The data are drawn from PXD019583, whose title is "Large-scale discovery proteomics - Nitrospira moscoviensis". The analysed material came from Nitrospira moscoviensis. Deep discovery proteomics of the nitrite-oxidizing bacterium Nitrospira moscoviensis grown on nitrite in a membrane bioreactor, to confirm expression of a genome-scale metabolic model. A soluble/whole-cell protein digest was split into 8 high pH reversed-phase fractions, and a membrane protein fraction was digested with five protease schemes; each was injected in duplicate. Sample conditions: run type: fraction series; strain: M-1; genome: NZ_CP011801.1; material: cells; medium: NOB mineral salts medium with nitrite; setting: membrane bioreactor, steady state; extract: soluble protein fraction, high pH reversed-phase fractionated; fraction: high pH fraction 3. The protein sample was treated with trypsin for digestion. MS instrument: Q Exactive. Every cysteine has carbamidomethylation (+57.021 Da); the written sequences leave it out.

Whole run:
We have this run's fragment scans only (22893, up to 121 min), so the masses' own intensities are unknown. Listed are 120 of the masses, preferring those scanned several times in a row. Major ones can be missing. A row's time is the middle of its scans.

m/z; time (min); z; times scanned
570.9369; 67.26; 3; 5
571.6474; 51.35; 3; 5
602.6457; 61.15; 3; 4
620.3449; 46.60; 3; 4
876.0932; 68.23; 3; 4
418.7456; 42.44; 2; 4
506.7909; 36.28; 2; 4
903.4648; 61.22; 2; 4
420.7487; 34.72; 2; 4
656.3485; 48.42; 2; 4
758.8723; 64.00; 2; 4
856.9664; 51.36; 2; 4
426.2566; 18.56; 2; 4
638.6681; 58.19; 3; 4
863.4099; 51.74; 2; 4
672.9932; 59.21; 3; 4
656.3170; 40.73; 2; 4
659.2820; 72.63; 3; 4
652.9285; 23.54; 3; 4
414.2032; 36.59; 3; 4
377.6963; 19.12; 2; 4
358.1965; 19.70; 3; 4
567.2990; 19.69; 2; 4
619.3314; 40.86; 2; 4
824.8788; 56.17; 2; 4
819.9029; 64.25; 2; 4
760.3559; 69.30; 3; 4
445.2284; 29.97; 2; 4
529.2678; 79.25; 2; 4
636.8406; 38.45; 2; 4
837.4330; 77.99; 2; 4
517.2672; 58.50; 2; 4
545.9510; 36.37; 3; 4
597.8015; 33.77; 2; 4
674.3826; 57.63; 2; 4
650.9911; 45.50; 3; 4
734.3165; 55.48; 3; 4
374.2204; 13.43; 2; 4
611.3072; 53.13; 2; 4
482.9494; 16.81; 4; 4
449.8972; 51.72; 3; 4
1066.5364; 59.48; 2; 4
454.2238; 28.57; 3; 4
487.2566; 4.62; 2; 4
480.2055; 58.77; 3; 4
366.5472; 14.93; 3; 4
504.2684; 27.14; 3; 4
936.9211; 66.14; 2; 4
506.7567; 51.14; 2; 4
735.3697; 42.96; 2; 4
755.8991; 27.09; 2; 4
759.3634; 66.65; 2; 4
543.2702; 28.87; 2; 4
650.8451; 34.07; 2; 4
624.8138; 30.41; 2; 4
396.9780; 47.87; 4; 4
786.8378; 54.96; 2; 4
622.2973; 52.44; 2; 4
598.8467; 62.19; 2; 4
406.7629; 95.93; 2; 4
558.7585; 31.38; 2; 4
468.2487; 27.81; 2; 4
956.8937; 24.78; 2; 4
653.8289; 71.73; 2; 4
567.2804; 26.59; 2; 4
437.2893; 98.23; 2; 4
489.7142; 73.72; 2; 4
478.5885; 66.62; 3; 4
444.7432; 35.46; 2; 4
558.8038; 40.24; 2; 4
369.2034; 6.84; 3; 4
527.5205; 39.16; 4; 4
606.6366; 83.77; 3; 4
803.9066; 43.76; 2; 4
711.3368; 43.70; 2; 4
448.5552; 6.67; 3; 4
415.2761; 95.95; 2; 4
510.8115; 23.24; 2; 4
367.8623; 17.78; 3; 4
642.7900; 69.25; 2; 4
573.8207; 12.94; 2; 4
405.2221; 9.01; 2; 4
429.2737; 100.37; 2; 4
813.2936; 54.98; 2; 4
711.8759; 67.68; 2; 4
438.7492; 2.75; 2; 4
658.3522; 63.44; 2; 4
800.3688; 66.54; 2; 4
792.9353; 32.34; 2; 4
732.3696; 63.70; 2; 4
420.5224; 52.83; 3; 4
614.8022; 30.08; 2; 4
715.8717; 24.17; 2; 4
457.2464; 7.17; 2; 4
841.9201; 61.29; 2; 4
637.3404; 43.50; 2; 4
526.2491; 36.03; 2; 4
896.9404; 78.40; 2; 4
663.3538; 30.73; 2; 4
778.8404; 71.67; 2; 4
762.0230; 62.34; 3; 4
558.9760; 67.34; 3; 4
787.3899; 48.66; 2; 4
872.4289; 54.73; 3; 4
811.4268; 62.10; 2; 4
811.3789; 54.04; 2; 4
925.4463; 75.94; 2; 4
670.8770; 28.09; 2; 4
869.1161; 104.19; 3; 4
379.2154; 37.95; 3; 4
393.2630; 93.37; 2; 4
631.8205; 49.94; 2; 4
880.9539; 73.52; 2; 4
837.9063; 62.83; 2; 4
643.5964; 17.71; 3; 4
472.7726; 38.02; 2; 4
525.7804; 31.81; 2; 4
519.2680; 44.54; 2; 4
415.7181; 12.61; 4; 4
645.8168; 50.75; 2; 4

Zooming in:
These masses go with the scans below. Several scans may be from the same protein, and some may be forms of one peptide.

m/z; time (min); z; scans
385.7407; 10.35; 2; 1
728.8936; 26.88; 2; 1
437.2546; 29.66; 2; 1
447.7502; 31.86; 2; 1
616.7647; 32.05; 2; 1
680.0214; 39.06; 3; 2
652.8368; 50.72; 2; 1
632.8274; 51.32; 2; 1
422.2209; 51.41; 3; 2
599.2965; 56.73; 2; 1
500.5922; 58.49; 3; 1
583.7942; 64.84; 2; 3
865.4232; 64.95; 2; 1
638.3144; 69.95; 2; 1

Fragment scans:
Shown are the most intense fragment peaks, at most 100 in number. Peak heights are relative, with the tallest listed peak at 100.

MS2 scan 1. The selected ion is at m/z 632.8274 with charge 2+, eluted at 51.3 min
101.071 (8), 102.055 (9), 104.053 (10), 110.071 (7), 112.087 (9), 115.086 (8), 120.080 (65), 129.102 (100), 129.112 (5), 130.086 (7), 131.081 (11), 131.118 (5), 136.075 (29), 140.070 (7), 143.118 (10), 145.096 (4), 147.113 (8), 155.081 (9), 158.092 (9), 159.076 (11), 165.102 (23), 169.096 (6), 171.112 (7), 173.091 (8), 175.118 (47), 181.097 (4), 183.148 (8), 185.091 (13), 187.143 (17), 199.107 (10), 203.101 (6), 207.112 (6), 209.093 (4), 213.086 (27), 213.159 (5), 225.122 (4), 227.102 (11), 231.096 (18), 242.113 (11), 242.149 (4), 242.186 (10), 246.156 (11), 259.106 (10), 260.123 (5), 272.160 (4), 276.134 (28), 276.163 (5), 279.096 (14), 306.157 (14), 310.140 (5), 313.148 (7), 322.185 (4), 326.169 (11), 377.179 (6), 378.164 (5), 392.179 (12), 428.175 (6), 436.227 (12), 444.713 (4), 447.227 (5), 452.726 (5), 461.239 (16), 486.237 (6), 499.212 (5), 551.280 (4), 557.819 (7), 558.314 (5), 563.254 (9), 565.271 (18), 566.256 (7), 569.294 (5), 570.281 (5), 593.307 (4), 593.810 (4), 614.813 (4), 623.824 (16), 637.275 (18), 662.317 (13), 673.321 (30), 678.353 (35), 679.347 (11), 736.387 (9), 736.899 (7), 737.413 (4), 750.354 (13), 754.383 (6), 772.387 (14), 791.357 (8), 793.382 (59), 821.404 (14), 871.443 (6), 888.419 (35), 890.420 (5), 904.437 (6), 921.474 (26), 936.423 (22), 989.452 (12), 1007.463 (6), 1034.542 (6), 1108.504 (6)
Suggested sequence: ETLKDIENFR
ID confidence: near certain
Ion assignments:
| m/z | ion |
|---|---|
| 102.055 | a1 |
| 112.087 | Imm-R-NH3 |
| 120.080 | Imm-F |
| 129.112 | Imm-R |
| 158.092 | y1-NH3 |
| 175.118 | y1 |
| 203.101 | a2 |
| 213.086 | b2-H2O |
| 231.096 | b2 |
| 322.185 | y2 |
| 326.169 | b3-H2O |
| 436.227 | y3 |
| 452.726 | y7-NH3^2 |
| 461.239 | y7^2 |
| 565.271 | y4 |
| 569.294 | b5-H2O |
| 570.281 | b5-NH3 |
| 623.824 | p-H2O^2 |
| 678.353 | y5 |
| 793.382 | y6 |
| 904.437 | y7-NH3 |
| 921.474 | y7 |
| 1034.542 | y8 |
Likely co-fragmented peptide: SATADALAMEMR, 2+, precursor 633.79. Ions: b2 159.076, b3 260.123, y2 306.157, y5 637.275, y6 750.354, y8 936.423, y9 1007.463, y10 1108.504

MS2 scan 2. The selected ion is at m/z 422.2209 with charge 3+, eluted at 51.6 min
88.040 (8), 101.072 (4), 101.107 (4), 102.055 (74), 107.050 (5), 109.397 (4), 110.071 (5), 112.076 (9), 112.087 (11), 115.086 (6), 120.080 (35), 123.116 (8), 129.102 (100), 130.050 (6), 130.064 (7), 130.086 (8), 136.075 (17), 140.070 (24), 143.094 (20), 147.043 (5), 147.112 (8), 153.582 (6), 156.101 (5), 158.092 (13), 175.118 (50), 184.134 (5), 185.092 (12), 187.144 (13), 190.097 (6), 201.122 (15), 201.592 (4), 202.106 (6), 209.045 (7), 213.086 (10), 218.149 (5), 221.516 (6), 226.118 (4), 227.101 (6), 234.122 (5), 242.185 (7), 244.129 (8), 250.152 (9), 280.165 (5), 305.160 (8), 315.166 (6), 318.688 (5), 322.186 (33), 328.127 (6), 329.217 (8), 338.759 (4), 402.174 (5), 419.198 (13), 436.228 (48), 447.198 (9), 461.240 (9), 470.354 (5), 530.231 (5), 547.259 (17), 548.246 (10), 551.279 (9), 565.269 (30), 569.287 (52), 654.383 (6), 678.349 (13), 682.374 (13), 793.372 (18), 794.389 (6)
The same neutral mass as scan 1, in a different charge state and at about the same time. Shared peaks include that scan's y1, y2, y3, y4, y5, y6 and y7^2.
Suggested sequence: ETLKDIENFR
ID confidence: near certain
Ion assignments:
| m/z | ion |
|---|---|
| 88.040 | Imm-D |
| 101.107 | Imm-K |
| 102.055 | a1 |
| 112.087 | Imm-R-NH3 |
| 120.080 | Imm-F |
| 158.092 | y1-NH3 |
| 175.118 | y1 |
| 213.086 | b2-H2O |
| 242.185 | internal LK |
| 244.129 | internal KD |
| 305.160 | y2-NH3 |
| 322.186 | y2 |
| 419.198 | y3-NH3 |
| 436.228 | y3 |
| 461.240 | y7^2 |
| 547.259 | y4-H2O |
| 548.246 | y4-NH3 |
| 565.269 | y4 |
| 569.287 | b5-H2O |
| 678.349 | y5 |
| 682.374 | b6-H2O |
| 793.372 | y6 |

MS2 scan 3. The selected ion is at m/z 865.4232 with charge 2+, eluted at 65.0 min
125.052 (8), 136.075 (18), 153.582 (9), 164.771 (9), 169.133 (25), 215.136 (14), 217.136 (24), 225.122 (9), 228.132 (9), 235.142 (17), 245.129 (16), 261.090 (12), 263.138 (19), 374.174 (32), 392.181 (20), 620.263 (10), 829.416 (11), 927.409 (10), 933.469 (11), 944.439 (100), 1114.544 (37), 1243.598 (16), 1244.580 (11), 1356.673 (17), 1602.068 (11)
Suggested sequence: IMELEGLPVQENSRD
ID confidence: very likely
Ion assignments:
| m/z | ion |
|---|---|
| 217.136 | a2 |
| 228.132 | internal VQ |
| 245.129 | b2 |
| 261.090 | internal ME |
| 374.174 | b3 |
| 620.263 | y5 |
| 927.409 | y8-NH3 |
| 944.439 | y8 |
| 1114.544 | y10 |
| 1243.598 | y11 |
| 1356.673 | y12 |

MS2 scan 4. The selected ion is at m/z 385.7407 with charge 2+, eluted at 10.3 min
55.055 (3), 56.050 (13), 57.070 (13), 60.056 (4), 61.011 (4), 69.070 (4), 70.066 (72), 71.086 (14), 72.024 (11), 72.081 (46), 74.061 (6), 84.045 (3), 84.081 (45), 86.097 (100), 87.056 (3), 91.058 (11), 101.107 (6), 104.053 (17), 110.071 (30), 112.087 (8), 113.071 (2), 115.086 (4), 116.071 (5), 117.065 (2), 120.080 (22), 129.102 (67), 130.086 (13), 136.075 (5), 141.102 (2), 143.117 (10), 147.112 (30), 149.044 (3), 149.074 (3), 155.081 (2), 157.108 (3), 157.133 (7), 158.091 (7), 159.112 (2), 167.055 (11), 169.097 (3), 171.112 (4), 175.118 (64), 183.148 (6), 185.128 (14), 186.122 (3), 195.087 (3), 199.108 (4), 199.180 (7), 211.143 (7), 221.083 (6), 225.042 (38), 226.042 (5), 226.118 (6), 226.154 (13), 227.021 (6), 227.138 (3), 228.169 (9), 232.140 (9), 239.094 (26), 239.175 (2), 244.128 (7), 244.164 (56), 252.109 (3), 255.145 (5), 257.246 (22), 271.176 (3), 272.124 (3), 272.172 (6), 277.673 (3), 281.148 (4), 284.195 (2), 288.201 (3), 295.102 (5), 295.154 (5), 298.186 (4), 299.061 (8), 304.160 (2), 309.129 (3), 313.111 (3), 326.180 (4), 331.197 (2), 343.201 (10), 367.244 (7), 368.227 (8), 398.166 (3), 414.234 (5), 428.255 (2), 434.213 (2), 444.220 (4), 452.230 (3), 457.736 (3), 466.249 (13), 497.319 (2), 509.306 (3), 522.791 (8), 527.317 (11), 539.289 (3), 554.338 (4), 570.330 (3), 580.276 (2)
Suggested sequence: KVPVEAK
ID confidence: long shot
Ion assignments:
| m/z | ion |
|---|---|
| 70.066 | Imm-P |
| 72.081 | Imm-V |
| 84.045 | Imm-E-H2O |
| 84.081 | Imm-K-NH3 |
| 101.107 | a1 |
| 129.102 | y1-H2O |
| 130.086 | y1-NH3 |
| 147.112 | y1 |
| 211.143 | b2-NH3 |
| 228.169 | b2 |
| 428.255 | y4-H2O |

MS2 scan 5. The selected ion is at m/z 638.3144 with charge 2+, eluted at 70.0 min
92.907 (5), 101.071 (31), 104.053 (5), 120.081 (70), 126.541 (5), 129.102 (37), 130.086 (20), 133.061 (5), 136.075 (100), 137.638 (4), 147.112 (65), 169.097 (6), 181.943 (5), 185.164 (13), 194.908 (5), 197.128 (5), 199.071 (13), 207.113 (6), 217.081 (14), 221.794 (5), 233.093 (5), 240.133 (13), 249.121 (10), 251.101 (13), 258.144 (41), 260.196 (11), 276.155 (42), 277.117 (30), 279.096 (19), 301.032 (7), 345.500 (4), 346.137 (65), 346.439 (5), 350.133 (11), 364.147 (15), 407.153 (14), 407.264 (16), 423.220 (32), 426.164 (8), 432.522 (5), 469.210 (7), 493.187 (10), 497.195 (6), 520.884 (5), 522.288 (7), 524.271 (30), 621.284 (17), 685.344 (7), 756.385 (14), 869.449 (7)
Suggested sequence: YDQLAYDFIK
ID confidence: near certain
Ion assignments:
| m/z | ion |
|---|---|
| 101.071 | Imm-Q |
| 120.081 | Imm-F |
| 129.102 | y1-H2O |
| 130.086 | y1-NH3 |
| 136.075 | Imm-Y |
| 147.112 | y1 |
| 251.101 | a2 |
| 260.196 | y2 |
| 279.096 | b2 |
| 350.133 | internal AYD |
| 407.153 | b3 |
| 407.264 | y3 |
| 426.164 | internal YDF |
| 522.288 | y4 |
| 685.344 | y5 |
| 756.385 | y6 |

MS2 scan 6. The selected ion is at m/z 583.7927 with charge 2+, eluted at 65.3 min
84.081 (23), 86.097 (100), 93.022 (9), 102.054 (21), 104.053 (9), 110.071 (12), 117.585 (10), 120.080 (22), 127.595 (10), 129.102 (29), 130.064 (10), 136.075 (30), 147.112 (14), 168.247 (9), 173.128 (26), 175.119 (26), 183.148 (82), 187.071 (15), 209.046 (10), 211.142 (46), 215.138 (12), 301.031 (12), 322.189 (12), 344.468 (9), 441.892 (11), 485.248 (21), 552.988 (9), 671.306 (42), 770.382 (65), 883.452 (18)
Suggested sequence: ADPLVADFYR
ID confidence: near certain
Ion assignments:
| m/z | ion |
|---|---|
| 86.097 | Imm-L/I |
| 120.080 | Imm-F |
| 136.075 | Imm-Y |
| 175.119 | y1 |
| 183.148 | internal PL-CO |
| 187.071 | b2 |
| 211.142 | internal PL |
| 485.248 | y3 |
| 671.306 | y5 |
| 770.382 | y6 |
| 883.452 | y7 |

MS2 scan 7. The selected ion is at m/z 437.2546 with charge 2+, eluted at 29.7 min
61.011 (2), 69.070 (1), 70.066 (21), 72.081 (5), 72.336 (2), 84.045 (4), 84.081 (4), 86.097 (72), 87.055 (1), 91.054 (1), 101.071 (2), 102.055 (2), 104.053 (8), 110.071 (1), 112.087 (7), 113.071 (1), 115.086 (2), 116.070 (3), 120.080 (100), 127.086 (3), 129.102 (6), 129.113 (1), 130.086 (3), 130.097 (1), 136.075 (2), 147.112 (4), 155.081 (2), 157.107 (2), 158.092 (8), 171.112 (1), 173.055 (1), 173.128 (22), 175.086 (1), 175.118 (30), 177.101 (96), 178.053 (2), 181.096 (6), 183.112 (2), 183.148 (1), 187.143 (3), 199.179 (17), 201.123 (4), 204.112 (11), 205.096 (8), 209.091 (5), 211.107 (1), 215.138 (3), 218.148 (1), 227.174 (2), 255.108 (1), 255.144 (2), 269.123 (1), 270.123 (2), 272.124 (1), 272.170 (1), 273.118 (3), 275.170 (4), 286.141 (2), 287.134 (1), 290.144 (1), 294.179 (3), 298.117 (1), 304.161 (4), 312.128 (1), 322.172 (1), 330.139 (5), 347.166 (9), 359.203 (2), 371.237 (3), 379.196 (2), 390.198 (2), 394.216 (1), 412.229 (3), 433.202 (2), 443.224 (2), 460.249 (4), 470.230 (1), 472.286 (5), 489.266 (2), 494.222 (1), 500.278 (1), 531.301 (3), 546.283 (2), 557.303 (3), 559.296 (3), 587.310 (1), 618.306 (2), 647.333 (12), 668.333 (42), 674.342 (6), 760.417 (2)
Suggested sequence: IITLEER
ID confidence: near certain
Ion assignments:
| m/z | ion |
|---|---|
| 84.045 | Imm-E-H2O |
| 86.097 | Imm-L/I |
| 102.055 | Imm-E |
| 112.087 | Imm-R-NH3 |
| 129.113 | Imm-R |
| 157.107 | y1-H2O |
| 158.092 | y1-NH3 |
| 175.118 | y1 |
| 199.179 | a2 |
| 227.174 | b2 |
| 287.134 | y2-NH3 |
| 304.161 | y2 |
| 433.202 | y3 |
| 546.283 | y4 |
| 647.333 | y5 |
| 760.417 | y6 |

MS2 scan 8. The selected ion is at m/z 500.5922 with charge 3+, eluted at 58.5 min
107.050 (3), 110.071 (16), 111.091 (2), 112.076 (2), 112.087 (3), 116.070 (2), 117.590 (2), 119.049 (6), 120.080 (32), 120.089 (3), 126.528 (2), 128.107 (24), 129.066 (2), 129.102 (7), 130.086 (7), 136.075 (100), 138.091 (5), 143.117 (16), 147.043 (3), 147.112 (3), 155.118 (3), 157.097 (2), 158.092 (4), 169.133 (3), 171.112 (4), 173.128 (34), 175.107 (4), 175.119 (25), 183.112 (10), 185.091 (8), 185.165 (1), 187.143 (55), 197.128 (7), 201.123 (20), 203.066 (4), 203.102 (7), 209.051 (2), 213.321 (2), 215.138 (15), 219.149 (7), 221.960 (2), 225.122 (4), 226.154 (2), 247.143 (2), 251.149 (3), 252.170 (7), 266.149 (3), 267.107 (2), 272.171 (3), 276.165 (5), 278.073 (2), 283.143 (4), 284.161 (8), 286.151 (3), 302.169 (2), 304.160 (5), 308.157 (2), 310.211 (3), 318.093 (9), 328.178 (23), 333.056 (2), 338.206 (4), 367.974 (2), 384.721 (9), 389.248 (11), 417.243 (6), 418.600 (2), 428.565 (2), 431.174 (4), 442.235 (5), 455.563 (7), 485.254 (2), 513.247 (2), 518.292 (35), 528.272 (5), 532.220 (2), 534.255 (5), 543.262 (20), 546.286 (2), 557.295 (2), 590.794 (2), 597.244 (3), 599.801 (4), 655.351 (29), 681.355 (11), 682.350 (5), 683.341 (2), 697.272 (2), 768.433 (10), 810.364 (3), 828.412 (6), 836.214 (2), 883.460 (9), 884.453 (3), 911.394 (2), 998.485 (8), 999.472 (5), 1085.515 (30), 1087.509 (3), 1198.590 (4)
Suggested sequence: VTTLSDDIHELTR
ID confidence: near certain
Ion assignments:
| m/z | ion |
|---|---|
| 110.071 | Imm-H |
| 112.087 | Imm-R-NH3 |
| 158.092 | y1-NH3 |
| 173.128 | a2 |
| 175.107 | internal TT-CO |
| 175.119 | y1 |
| 183.112 | b2-H2O |
| 185.091 | internal TT-H2O |
| 187.143 | internal TL-CO |
| 197.128 | internal TL-H2O |
| 201.123 | b2 |
| 203.066 | internal SD |
| 203.102 | internal TT |
| 215.138 | internal TL |
| 251.149 | internal IH |
| 267.107 | internal HE |
| 276.165 | y2 |
| 284.161 | b3-H2O |
| 302.169 | b3 |
| 318.093 | internal SDD |
| 328.178 | y5^2 |
| 384.721 | y6^2 |
| 389.248 | y3 |
| 431.174 | internal LSDD |
| 442.235 | y7^2 |
| 518.292 | y4 |
| 534.255 | y9-H2O^2 |
| 543.262 | y9^2 |
| 590.794 | y10-H2O^2 |
| 599.801 | y10^2 |
| 655.351 | y5 |
| 768.433 | y6 |
| 883.460 | y7 |
| 998.485 | y8 |
| 1085.515 | y9 |
| 1198.590 | y10 |

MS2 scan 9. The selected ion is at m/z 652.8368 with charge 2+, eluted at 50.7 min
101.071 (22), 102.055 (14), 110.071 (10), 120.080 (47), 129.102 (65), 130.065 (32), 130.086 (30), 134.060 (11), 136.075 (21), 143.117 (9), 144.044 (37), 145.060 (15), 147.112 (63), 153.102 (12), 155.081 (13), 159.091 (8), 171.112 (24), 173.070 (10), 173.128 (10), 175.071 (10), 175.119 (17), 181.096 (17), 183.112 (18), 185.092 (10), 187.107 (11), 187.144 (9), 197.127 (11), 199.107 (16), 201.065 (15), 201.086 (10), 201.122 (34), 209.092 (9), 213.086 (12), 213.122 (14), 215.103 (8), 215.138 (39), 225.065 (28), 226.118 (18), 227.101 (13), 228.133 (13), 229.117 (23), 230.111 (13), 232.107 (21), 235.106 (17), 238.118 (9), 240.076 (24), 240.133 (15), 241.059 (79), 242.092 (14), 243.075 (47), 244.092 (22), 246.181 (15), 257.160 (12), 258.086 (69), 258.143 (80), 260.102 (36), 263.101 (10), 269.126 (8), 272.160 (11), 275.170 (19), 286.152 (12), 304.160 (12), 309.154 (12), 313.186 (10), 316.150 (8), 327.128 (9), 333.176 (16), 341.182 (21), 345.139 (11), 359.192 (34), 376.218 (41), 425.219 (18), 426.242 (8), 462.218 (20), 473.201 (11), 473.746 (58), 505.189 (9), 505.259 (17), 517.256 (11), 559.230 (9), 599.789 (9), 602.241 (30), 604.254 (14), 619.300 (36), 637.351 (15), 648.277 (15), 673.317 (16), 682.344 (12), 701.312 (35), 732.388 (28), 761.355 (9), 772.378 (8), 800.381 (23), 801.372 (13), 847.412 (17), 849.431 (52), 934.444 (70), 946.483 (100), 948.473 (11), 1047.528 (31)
Suggested sequence: SGLTPPDYEVVK
ID confidence: near certain
Ion assignments:
| m/z | ion |
|---|---|
| 102.055 | Imm-E |
| 129.102 | y1-H2O |
| 130.086 | y1-NH3 |
| 136.075 | Imm-Y |
| 145.060 | b2 |
| 147.112 | y1 |
| 240.133 | b3-H2O |
| 246.181 | y2 |
| 258.143 | b3 |
| 272.160 | internal GLT |
| 341.182 | b4-H2O |
| 359.192 | b4 |
| 425.219 | y7^2 |
| 473.201 | internal PPDY |
| 473.746 | y8^2 |
| 505.189 | internal PDYE |
| 602.241 | internal PPDYE |
| 637.351 | y5 |
| 701.312 | internal PPDYEV |
| 849.431 | y7 |
| 946.483 | y8 |
| 1047.528 | y9 |

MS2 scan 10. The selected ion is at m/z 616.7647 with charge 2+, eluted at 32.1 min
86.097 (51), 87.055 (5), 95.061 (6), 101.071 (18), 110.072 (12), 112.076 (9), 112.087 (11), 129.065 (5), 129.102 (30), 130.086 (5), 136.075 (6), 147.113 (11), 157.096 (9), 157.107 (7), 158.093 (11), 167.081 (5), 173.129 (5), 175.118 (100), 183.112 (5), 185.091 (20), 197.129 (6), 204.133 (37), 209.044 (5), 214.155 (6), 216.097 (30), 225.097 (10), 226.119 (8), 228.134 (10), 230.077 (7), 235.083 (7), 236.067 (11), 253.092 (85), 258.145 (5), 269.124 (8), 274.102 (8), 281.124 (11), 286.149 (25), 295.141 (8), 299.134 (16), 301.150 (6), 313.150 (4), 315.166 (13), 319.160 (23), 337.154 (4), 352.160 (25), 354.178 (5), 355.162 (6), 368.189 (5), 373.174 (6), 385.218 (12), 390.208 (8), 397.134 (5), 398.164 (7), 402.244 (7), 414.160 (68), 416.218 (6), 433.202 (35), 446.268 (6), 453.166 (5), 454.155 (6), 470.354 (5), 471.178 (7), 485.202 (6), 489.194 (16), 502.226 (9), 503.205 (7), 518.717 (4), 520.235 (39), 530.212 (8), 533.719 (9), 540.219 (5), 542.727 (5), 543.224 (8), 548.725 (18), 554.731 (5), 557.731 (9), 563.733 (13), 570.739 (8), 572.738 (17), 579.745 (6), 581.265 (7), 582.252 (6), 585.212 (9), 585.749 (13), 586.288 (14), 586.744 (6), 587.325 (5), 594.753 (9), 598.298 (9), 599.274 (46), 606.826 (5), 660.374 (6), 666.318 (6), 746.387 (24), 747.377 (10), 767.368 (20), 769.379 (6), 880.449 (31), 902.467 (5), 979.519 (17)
Suggested sequence: IGSDFDM[Oxidation]EFR
ID confidence: very likely
Ion assignments:
| m/z | ion |
|---|---|
| 86.097 | Imm-L/I |
| 112.087 | Imm-R-NH3 |
| 157.107 | y1-H2O |
| 158.093 | y1-NH3 |
| 175.118 | y1 |
| 258.145 | b3 |
| 355.162 | b4-H2O |
| 373.174 | b4 |
| 502.226 | b5-H2O |
| 520.235 | b5 |
Likely co-fragmented peptide: DHVLTFEGGTR, 2+, precursor 616.30. Ions: b2 253.092, b3 352.160, y4 390.208, y6 666.318, y7 767.368, y8 880.449, y9 979.519

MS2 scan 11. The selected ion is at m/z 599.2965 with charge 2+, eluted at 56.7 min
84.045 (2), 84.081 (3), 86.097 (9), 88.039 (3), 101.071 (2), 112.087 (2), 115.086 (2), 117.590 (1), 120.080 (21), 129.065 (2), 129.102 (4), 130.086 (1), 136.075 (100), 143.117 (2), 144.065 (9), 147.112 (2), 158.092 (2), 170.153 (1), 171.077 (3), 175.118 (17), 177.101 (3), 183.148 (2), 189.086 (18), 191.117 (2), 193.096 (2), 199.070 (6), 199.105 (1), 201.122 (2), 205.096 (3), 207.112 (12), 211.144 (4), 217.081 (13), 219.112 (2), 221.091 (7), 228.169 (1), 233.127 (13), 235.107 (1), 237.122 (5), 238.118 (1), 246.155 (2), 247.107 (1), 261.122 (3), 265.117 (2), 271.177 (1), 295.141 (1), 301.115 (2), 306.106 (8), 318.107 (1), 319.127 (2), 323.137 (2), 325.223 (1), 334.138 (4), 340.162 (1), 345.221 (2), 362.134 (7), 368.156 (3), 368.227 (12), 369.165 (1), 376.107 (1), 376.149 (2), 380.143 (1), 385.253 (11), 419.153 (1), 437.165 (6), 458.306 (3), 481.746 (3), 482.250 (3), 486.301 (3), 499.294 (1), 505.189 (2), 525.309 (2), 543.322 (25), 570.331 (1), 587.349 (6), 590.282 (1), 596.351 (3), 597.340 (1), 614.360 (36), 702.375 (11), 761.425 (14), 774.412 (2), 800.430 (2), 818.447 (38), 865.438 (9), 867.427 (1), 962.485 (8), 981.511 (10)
Suggested sequence: DTYGFAGTPLR
ID confidence: near certain
Ion assignments:
| m/z | ion |
|---|---|
| 86.097 | Imm-L/I |
| 88.039 | a1 |
| 101.071 | internal AG-CO |
| 112.087 | Imm-R-NH3 |
| 120.080 | Imm-F |
| 129.065 | internal AG |
| 136.075 | Imm-Y |
| 158.092 | y1-NH3 |
| 175.118 | y1 |
| 177.101 | internal GF-CO |
| 183.148 | internal PL-CO |
| 189.086 | a2 |
| 191.117 | internal FA-CO |
| 193.096 | internal YG-CO |
| 199.070 | b2-H2O |
| 199.105 | internal TP |
| 205.096 | internal GF |
| 211.144 | internal PL |
| 217.081 | b2 |
| 219.112 | internal FA |
| 221.091 | internal YG |
| 237.122 | internal TY-CO |
| 247.107 | internal TY-H2O |
| 265.117 | internal TY |
| 271.177 | y2-NH3 |
| 362.134 | b3-H2O |
| 368.156 | internal YGF |
| 368.227 | y3-NH3 |
| 380.143 | b3 |
| 385.253 | y3 |
| 419.153 | b4-H2O |
| 437.165 | b4 |
| 482.250 | y9-H2O^2 |
| 486.301 | y4 |
| 525.309 | y5-H2O |
| 543.322 | y5 |
| 596.351 | y6-H2O |
| 614.360 | y6 |
| 761.425 | y7 |
| 818.447 | y8 |
| 981.511 | y9 |
Likely co-fragmented peptide: AYPYDELVAR, 2+, precursor 598.80. Ions: b2 235.107, y2 246.155, y3 345.221, y4 458.306, y5 587.349, y6 702.375, y7 865.438, y8 962.485

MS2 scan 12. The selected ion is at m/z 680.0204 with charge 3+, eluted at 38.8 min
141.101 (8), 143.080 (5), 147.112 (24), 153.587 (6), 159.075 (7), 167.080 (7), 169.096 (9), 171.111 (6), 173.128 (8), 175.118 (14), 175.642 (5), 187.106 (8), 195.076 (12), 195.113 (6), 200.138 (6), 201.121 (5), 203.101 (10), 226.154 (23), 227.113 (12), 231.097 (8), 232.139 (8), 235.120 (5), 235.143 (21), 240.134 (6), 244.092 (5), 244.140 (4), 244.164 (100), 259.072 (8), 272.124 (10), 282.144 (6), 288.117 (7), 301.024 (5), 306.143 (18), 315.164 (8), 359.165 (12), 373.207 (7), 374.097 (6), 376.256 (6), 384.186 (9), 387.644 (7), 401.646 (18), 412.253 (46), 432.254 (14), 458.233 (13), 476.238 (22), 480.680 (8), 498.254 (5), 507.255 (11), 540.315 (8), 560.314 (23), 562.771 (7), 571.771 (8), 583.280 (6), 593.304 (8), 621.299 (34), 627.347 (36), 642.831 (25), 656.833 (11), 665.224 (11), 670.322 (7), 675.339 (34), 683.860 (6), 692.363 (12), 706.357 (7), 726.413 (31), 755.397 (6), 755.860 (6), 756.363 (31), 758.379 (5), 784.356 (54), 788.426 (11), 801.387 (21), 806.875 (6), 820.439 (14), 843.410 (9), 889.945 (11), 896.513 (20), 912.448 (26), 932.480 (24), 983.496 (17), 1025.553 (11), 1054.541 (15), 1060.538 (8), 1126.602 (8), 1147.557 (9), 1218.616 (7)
Suggested sequence: SRDVYYKTEGIVSGAPAPK
ID confidence: near certain
Ion assignments:
| m/z | ion |
|---|---|
| 141.101 | internal AP-CO |
| 147.112 | y1 |
| 169.096 | internal AP |
| 171.111 | internal GI |
| 187.106 | internal VS |
| 203.101 | internal TE-CO |
| 226.154 | y2-H2O |
| 227.113 | b2-NH3 |
| 231.097 | internal TE |
| 240.134 | internal APA |
| 244.140 | b2 |
| 244.164 | y2 |
| 288.117 | internal TEG |
| 315.164 | internal VSGA |
| 359.165 | b3 |
| 412.253 | y4 |
| 458.233 | b4 |
| 498.254 | b8-H2O^2 |
| 507.255 | b8^2 |
| 540.315 | y6 |
| 562.771 | b9-H2O^2 |
| 571.771 | b9^2 |
| 593.304 | a5 |
| 621.299 | b5 |
| 627.347 | y7 |
| 656.833 | b11^2 |
| 706.357 | b12^2 |
| 726.413 | y8 |
| 756.363 | a6 |
| 784.356 | b6 |
| 896.513 | y10 |
| 912.448 | b7 |
| 1025.553 | y11 |
| 1126.602 | y12 |
Likely co-fragmented peptide: QM[Oxidation]DEYHASQGSLDQSLGR, 3+, precursor 679.97. Ions: y1 175.118, y2 232.139, y4 432.254, y5 560.314, y6 675.339, y7 788.426, y9 932.480, y10 1060.538, y11 1147.557

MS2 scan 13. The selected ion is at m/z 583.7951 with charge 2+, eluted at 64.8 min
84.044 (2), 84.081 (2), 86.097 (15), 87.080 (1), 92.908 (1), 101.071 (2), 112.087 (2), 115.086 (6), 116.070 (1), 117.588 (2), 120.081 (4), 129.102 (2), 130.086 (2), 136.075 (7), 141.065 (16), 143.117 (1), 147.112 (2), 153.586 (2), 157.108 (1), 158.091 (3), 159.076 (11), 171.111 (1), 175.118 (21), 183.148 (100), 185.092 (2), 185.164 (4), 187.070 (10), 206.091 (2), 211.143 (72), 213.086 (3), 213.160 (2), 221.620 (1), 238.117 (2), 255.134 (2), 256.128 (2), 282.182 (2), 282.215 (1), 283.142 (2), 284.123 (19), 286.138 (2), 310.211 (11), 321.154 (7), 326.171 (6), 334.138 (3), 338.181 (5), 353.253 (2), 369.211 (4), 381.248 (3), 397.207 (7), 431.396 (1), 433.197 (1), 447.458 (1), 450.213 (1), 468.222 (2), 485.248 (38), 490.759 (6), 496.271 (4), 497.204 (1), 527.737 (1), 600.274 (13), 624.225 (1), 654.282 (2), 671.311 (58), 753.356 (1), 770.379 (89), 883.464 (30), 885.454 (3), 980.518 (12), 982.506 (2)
The same precursor as scan 6 and at about the same time. The peaks in common include that scan's b2, y1, y3, y5, y6 and y7.
Suggested sequence: ADPLVADFYR
ID confidence: near certain
Ion assignments:
| m/z | ion |
|---|---|
| 86.097 | Imm-L/I |
| 112.087 | Imm-R-NH3 |
| 120.081 | Imm-F |
| 136.075 | Imm-Y |
| 143.117 | internal VA-CO |
| 157.108 | y1-H2O |
| 158.091 | y1-NH3 |
| 159.076 | a2 |
| 171.111 | internal VA |
| 175.118 | y1 |
| 183.148 | internal PL-CO |
| 185.092 | internal DP-CO |
| 185.164 | internal LV-CO |
| 187.070 | b2 |
| 211.143 | internal PL |
| 213.086 | internal DP |
| 213.160 | internal LV |
| 256.128 | a3 |
| 284.123 | b3 |
| 286.138 | internal VAD |
| 310.211 | internal PLV |
| 321.154 | y2-NH3 |
| 326.171 | internal DPL |
| 334.138 | internal ADF |
| 338.181 | y2 |
| 369.211 | a4 |
| 381.248 | internal PLVA |
| 397.207 | b4 |
| 468.222 | y3-NH3 |
| 485.248 | y3 |
| 490.759 | y8^2 |
| 496.271 | b5 |
| 497.204 | internal ADFY |
| 600.274 | y4 |
| 654.282 | y5-NH3 |
| 671.311 | y5 |
| 753.356 | y6-NH3 |
| 770.379 | y6 |
| 883.464 | y7 |
| 980.518 | y8 |

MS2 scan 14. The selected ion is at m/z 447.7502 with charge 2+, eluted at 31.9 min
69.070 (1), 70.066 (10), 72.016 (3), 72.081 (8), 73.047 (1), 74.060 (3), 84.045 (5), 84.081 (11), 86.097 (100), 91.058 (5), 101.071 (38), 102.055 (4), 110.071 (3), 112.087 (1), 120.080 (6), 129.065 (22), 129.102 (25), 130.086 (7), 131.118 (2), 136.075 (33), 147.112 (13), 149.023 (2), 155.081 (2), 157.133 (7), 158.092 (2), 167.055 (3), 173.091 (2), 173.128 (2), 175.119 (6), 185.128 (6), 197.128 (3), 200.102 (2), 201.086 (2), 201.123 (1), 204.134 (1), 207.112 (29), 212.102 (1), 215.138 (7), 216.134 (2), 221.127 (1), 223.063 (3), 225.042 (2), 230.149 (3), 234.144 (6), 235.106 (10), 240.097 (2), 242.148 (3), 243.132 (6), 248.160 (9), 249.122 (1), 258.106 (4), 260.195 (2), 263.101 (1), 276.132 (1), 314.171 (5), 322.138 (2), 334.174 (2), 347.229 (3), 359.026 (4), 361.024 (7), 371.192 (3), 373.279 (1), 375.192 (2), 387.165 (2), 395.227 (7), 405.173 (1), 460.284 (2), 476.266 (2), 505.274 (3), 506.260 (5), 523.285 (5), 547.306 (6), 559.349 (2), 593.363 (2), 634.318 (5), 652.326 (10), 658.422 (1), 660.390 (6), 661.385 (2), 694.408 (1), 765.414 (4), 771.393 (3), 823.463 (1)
Suggested sequence: AYIAELSK
ID confidence: near certain
Ion assignments:
| m/z | ion |
|---|---|
| 84.045 | Imm-E-H2O |
| 84.081 | Imm-K-NH3 |
| 86.097 | Imm-L/I |
| 102.055 | Imm-E |
| 129.102 | y1-H2O |
| 130.086 | y1-NH3 |
| 136.075 | Imm-Y |
| 147.112 | y1 |
| 157.133 | internal IA-CO |
| 173.091 | internal AE-CO |
| 173.128 | internal LS-CO |
| 185.128 | internal IA |
| 201.086 | internal AE |
| 201.123 | internal LS |
| 207.112 | a2 |
| 215.138 | internal EL-CO |
| 216.134 | y2-H2O |
| 234.144 | y2 |
| 235.106 | b2 |
| 243.132 | internal EL |
| 314.171 | internal IAE |
| 347.229 | y3 |
| 476.266 | y4 |
| 547.306 | y5 |
| 660.390 | y6 |
| 823.463 | y7 |
Likely co-fragmented peptide: GALEQFTK, 2+, precursor 447.24. Ions: b2 129.065, b3 242.148, y2 248.160, b4 371.192, y3 395.227, y4 523.285, y5 652.326, y6 765.414

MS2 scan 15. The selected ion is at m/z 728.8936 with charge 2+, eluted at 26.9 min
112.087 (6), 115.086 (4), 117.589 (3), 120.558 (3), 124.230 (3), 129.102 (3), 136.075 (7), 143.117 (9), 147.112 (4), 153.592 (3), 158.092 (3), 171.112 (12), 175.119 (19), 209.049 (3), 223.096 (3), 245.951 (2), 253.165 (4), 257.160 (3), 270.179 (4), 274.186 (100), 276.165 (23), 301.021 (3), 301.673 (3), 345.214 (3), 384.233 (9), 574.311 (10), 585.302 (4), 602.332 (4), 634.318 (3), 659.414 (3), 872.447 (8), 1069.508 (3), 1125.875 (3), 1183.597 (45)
Suggested sequence: AVVTGQAIDRGDVR
ID confidence: very likely
Ion assignments:
| m/z | ion |
|---|---|
| 112.087 | Imm-R-NH3 |
| 143.117 | a2 |
| 158.092 | y1-NH3 |
| 171.112 | b2 |
| 175.119 | y1 |
| 257.160 | y2-NH3 |
| 270.179 | b3 |
| 274.186 | y2 |
| 585.302 | y5-NH3 |
| 602.332 | y5 |
| 1183.597 | b12 |

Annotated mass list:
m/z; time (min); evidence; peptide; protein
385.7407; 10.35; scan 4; KVPVEAK (only a guess); Cytochrome ubiquinol oxidase subunit I (A0A0K2GGF2), if the peptide is right
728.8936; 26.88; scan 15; AVVTGQAIDRGDVR; PorV/PorQ family protein (A0A0K2GCV8)
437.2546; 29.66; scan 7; IITLEER; Uncharacterized protein (A0A0K2GBK6)
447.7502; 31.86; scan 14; AYIAELSK; Putative DNA mismatch repair protein, MutS family (A0A0K2G9H6)
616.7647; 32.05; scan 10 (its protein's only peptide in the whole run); IGSDFDM[Oxidation]EFR; Sensory/regulatory protein RpfC (A0A0K2G8N6) (rests on one peptide)
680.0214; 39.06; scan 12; SRDVYYKTEGIVSGAPAPK; Cytochrome ubiquinol oxidase subunit I (A0A0K2GGF2)
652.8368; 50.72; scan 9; SGLTPPDYEVVK; der
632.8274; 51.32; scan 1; ETLKDIENFR; PorV/PorQ family protein (A0A0K2GCV8)
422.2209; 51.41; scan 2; ETLKDIENFR; PorV/PorQ family protein (A0A0K2GCV8)
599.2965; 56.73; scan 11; DTYGFAGTPLR; der
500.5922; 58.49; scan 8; VTTLSDDIHELTR; Uncharacterized protein (A0A0K2GBK6)
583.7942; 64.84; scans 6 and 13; ADPLVADFYR; der
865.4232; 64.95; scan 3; IMELEGLPVQENSRD; Putative DNA mismatch repair protein, MutS family (A0A0K2G9H6)
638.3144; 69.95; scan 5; YDQLAYDFIK; Cytochrome ubiquinol oxidase subunit I (A0A0K2GGF2)

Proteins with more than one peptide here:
- Scans 1, 2 and 15: 2 peptides of PorV/PorQ family protein (NITMOv2_2288, A0A0K2GCV8). These scans cover residues 67-90 of its 368 residues.
- Scans 3 and 14: 2 peptides of Putative DNA mismatch repair protein, MutS family (NITMOv2_1078, A0A0K2G9H6). These scans cover residues 534-541 and 598-612 of its 612 residues.
- Scans 5 and 12: 2 peptides of Cytochrome ubiquinol oxidase subunit I (NITMOv2_3643, A0A0K2GGF2). These scans cover residues 51-69 and 128-137 of its 634 residues. Scan 4 may belong here too.
- Scans 6, 9, 11 and 13: 3 peptides of GTPase Der (der, A0A0K2GJ36). These scans cover residues 106-117, 138-147 and 434-444 of its 450 residues.
- Scans 7 and 8: 2 peptides of Uncharacterized protein (NITMOv2_1932, A0A0K2GBK6). These scans cover residues 14-33 of its 68 residues.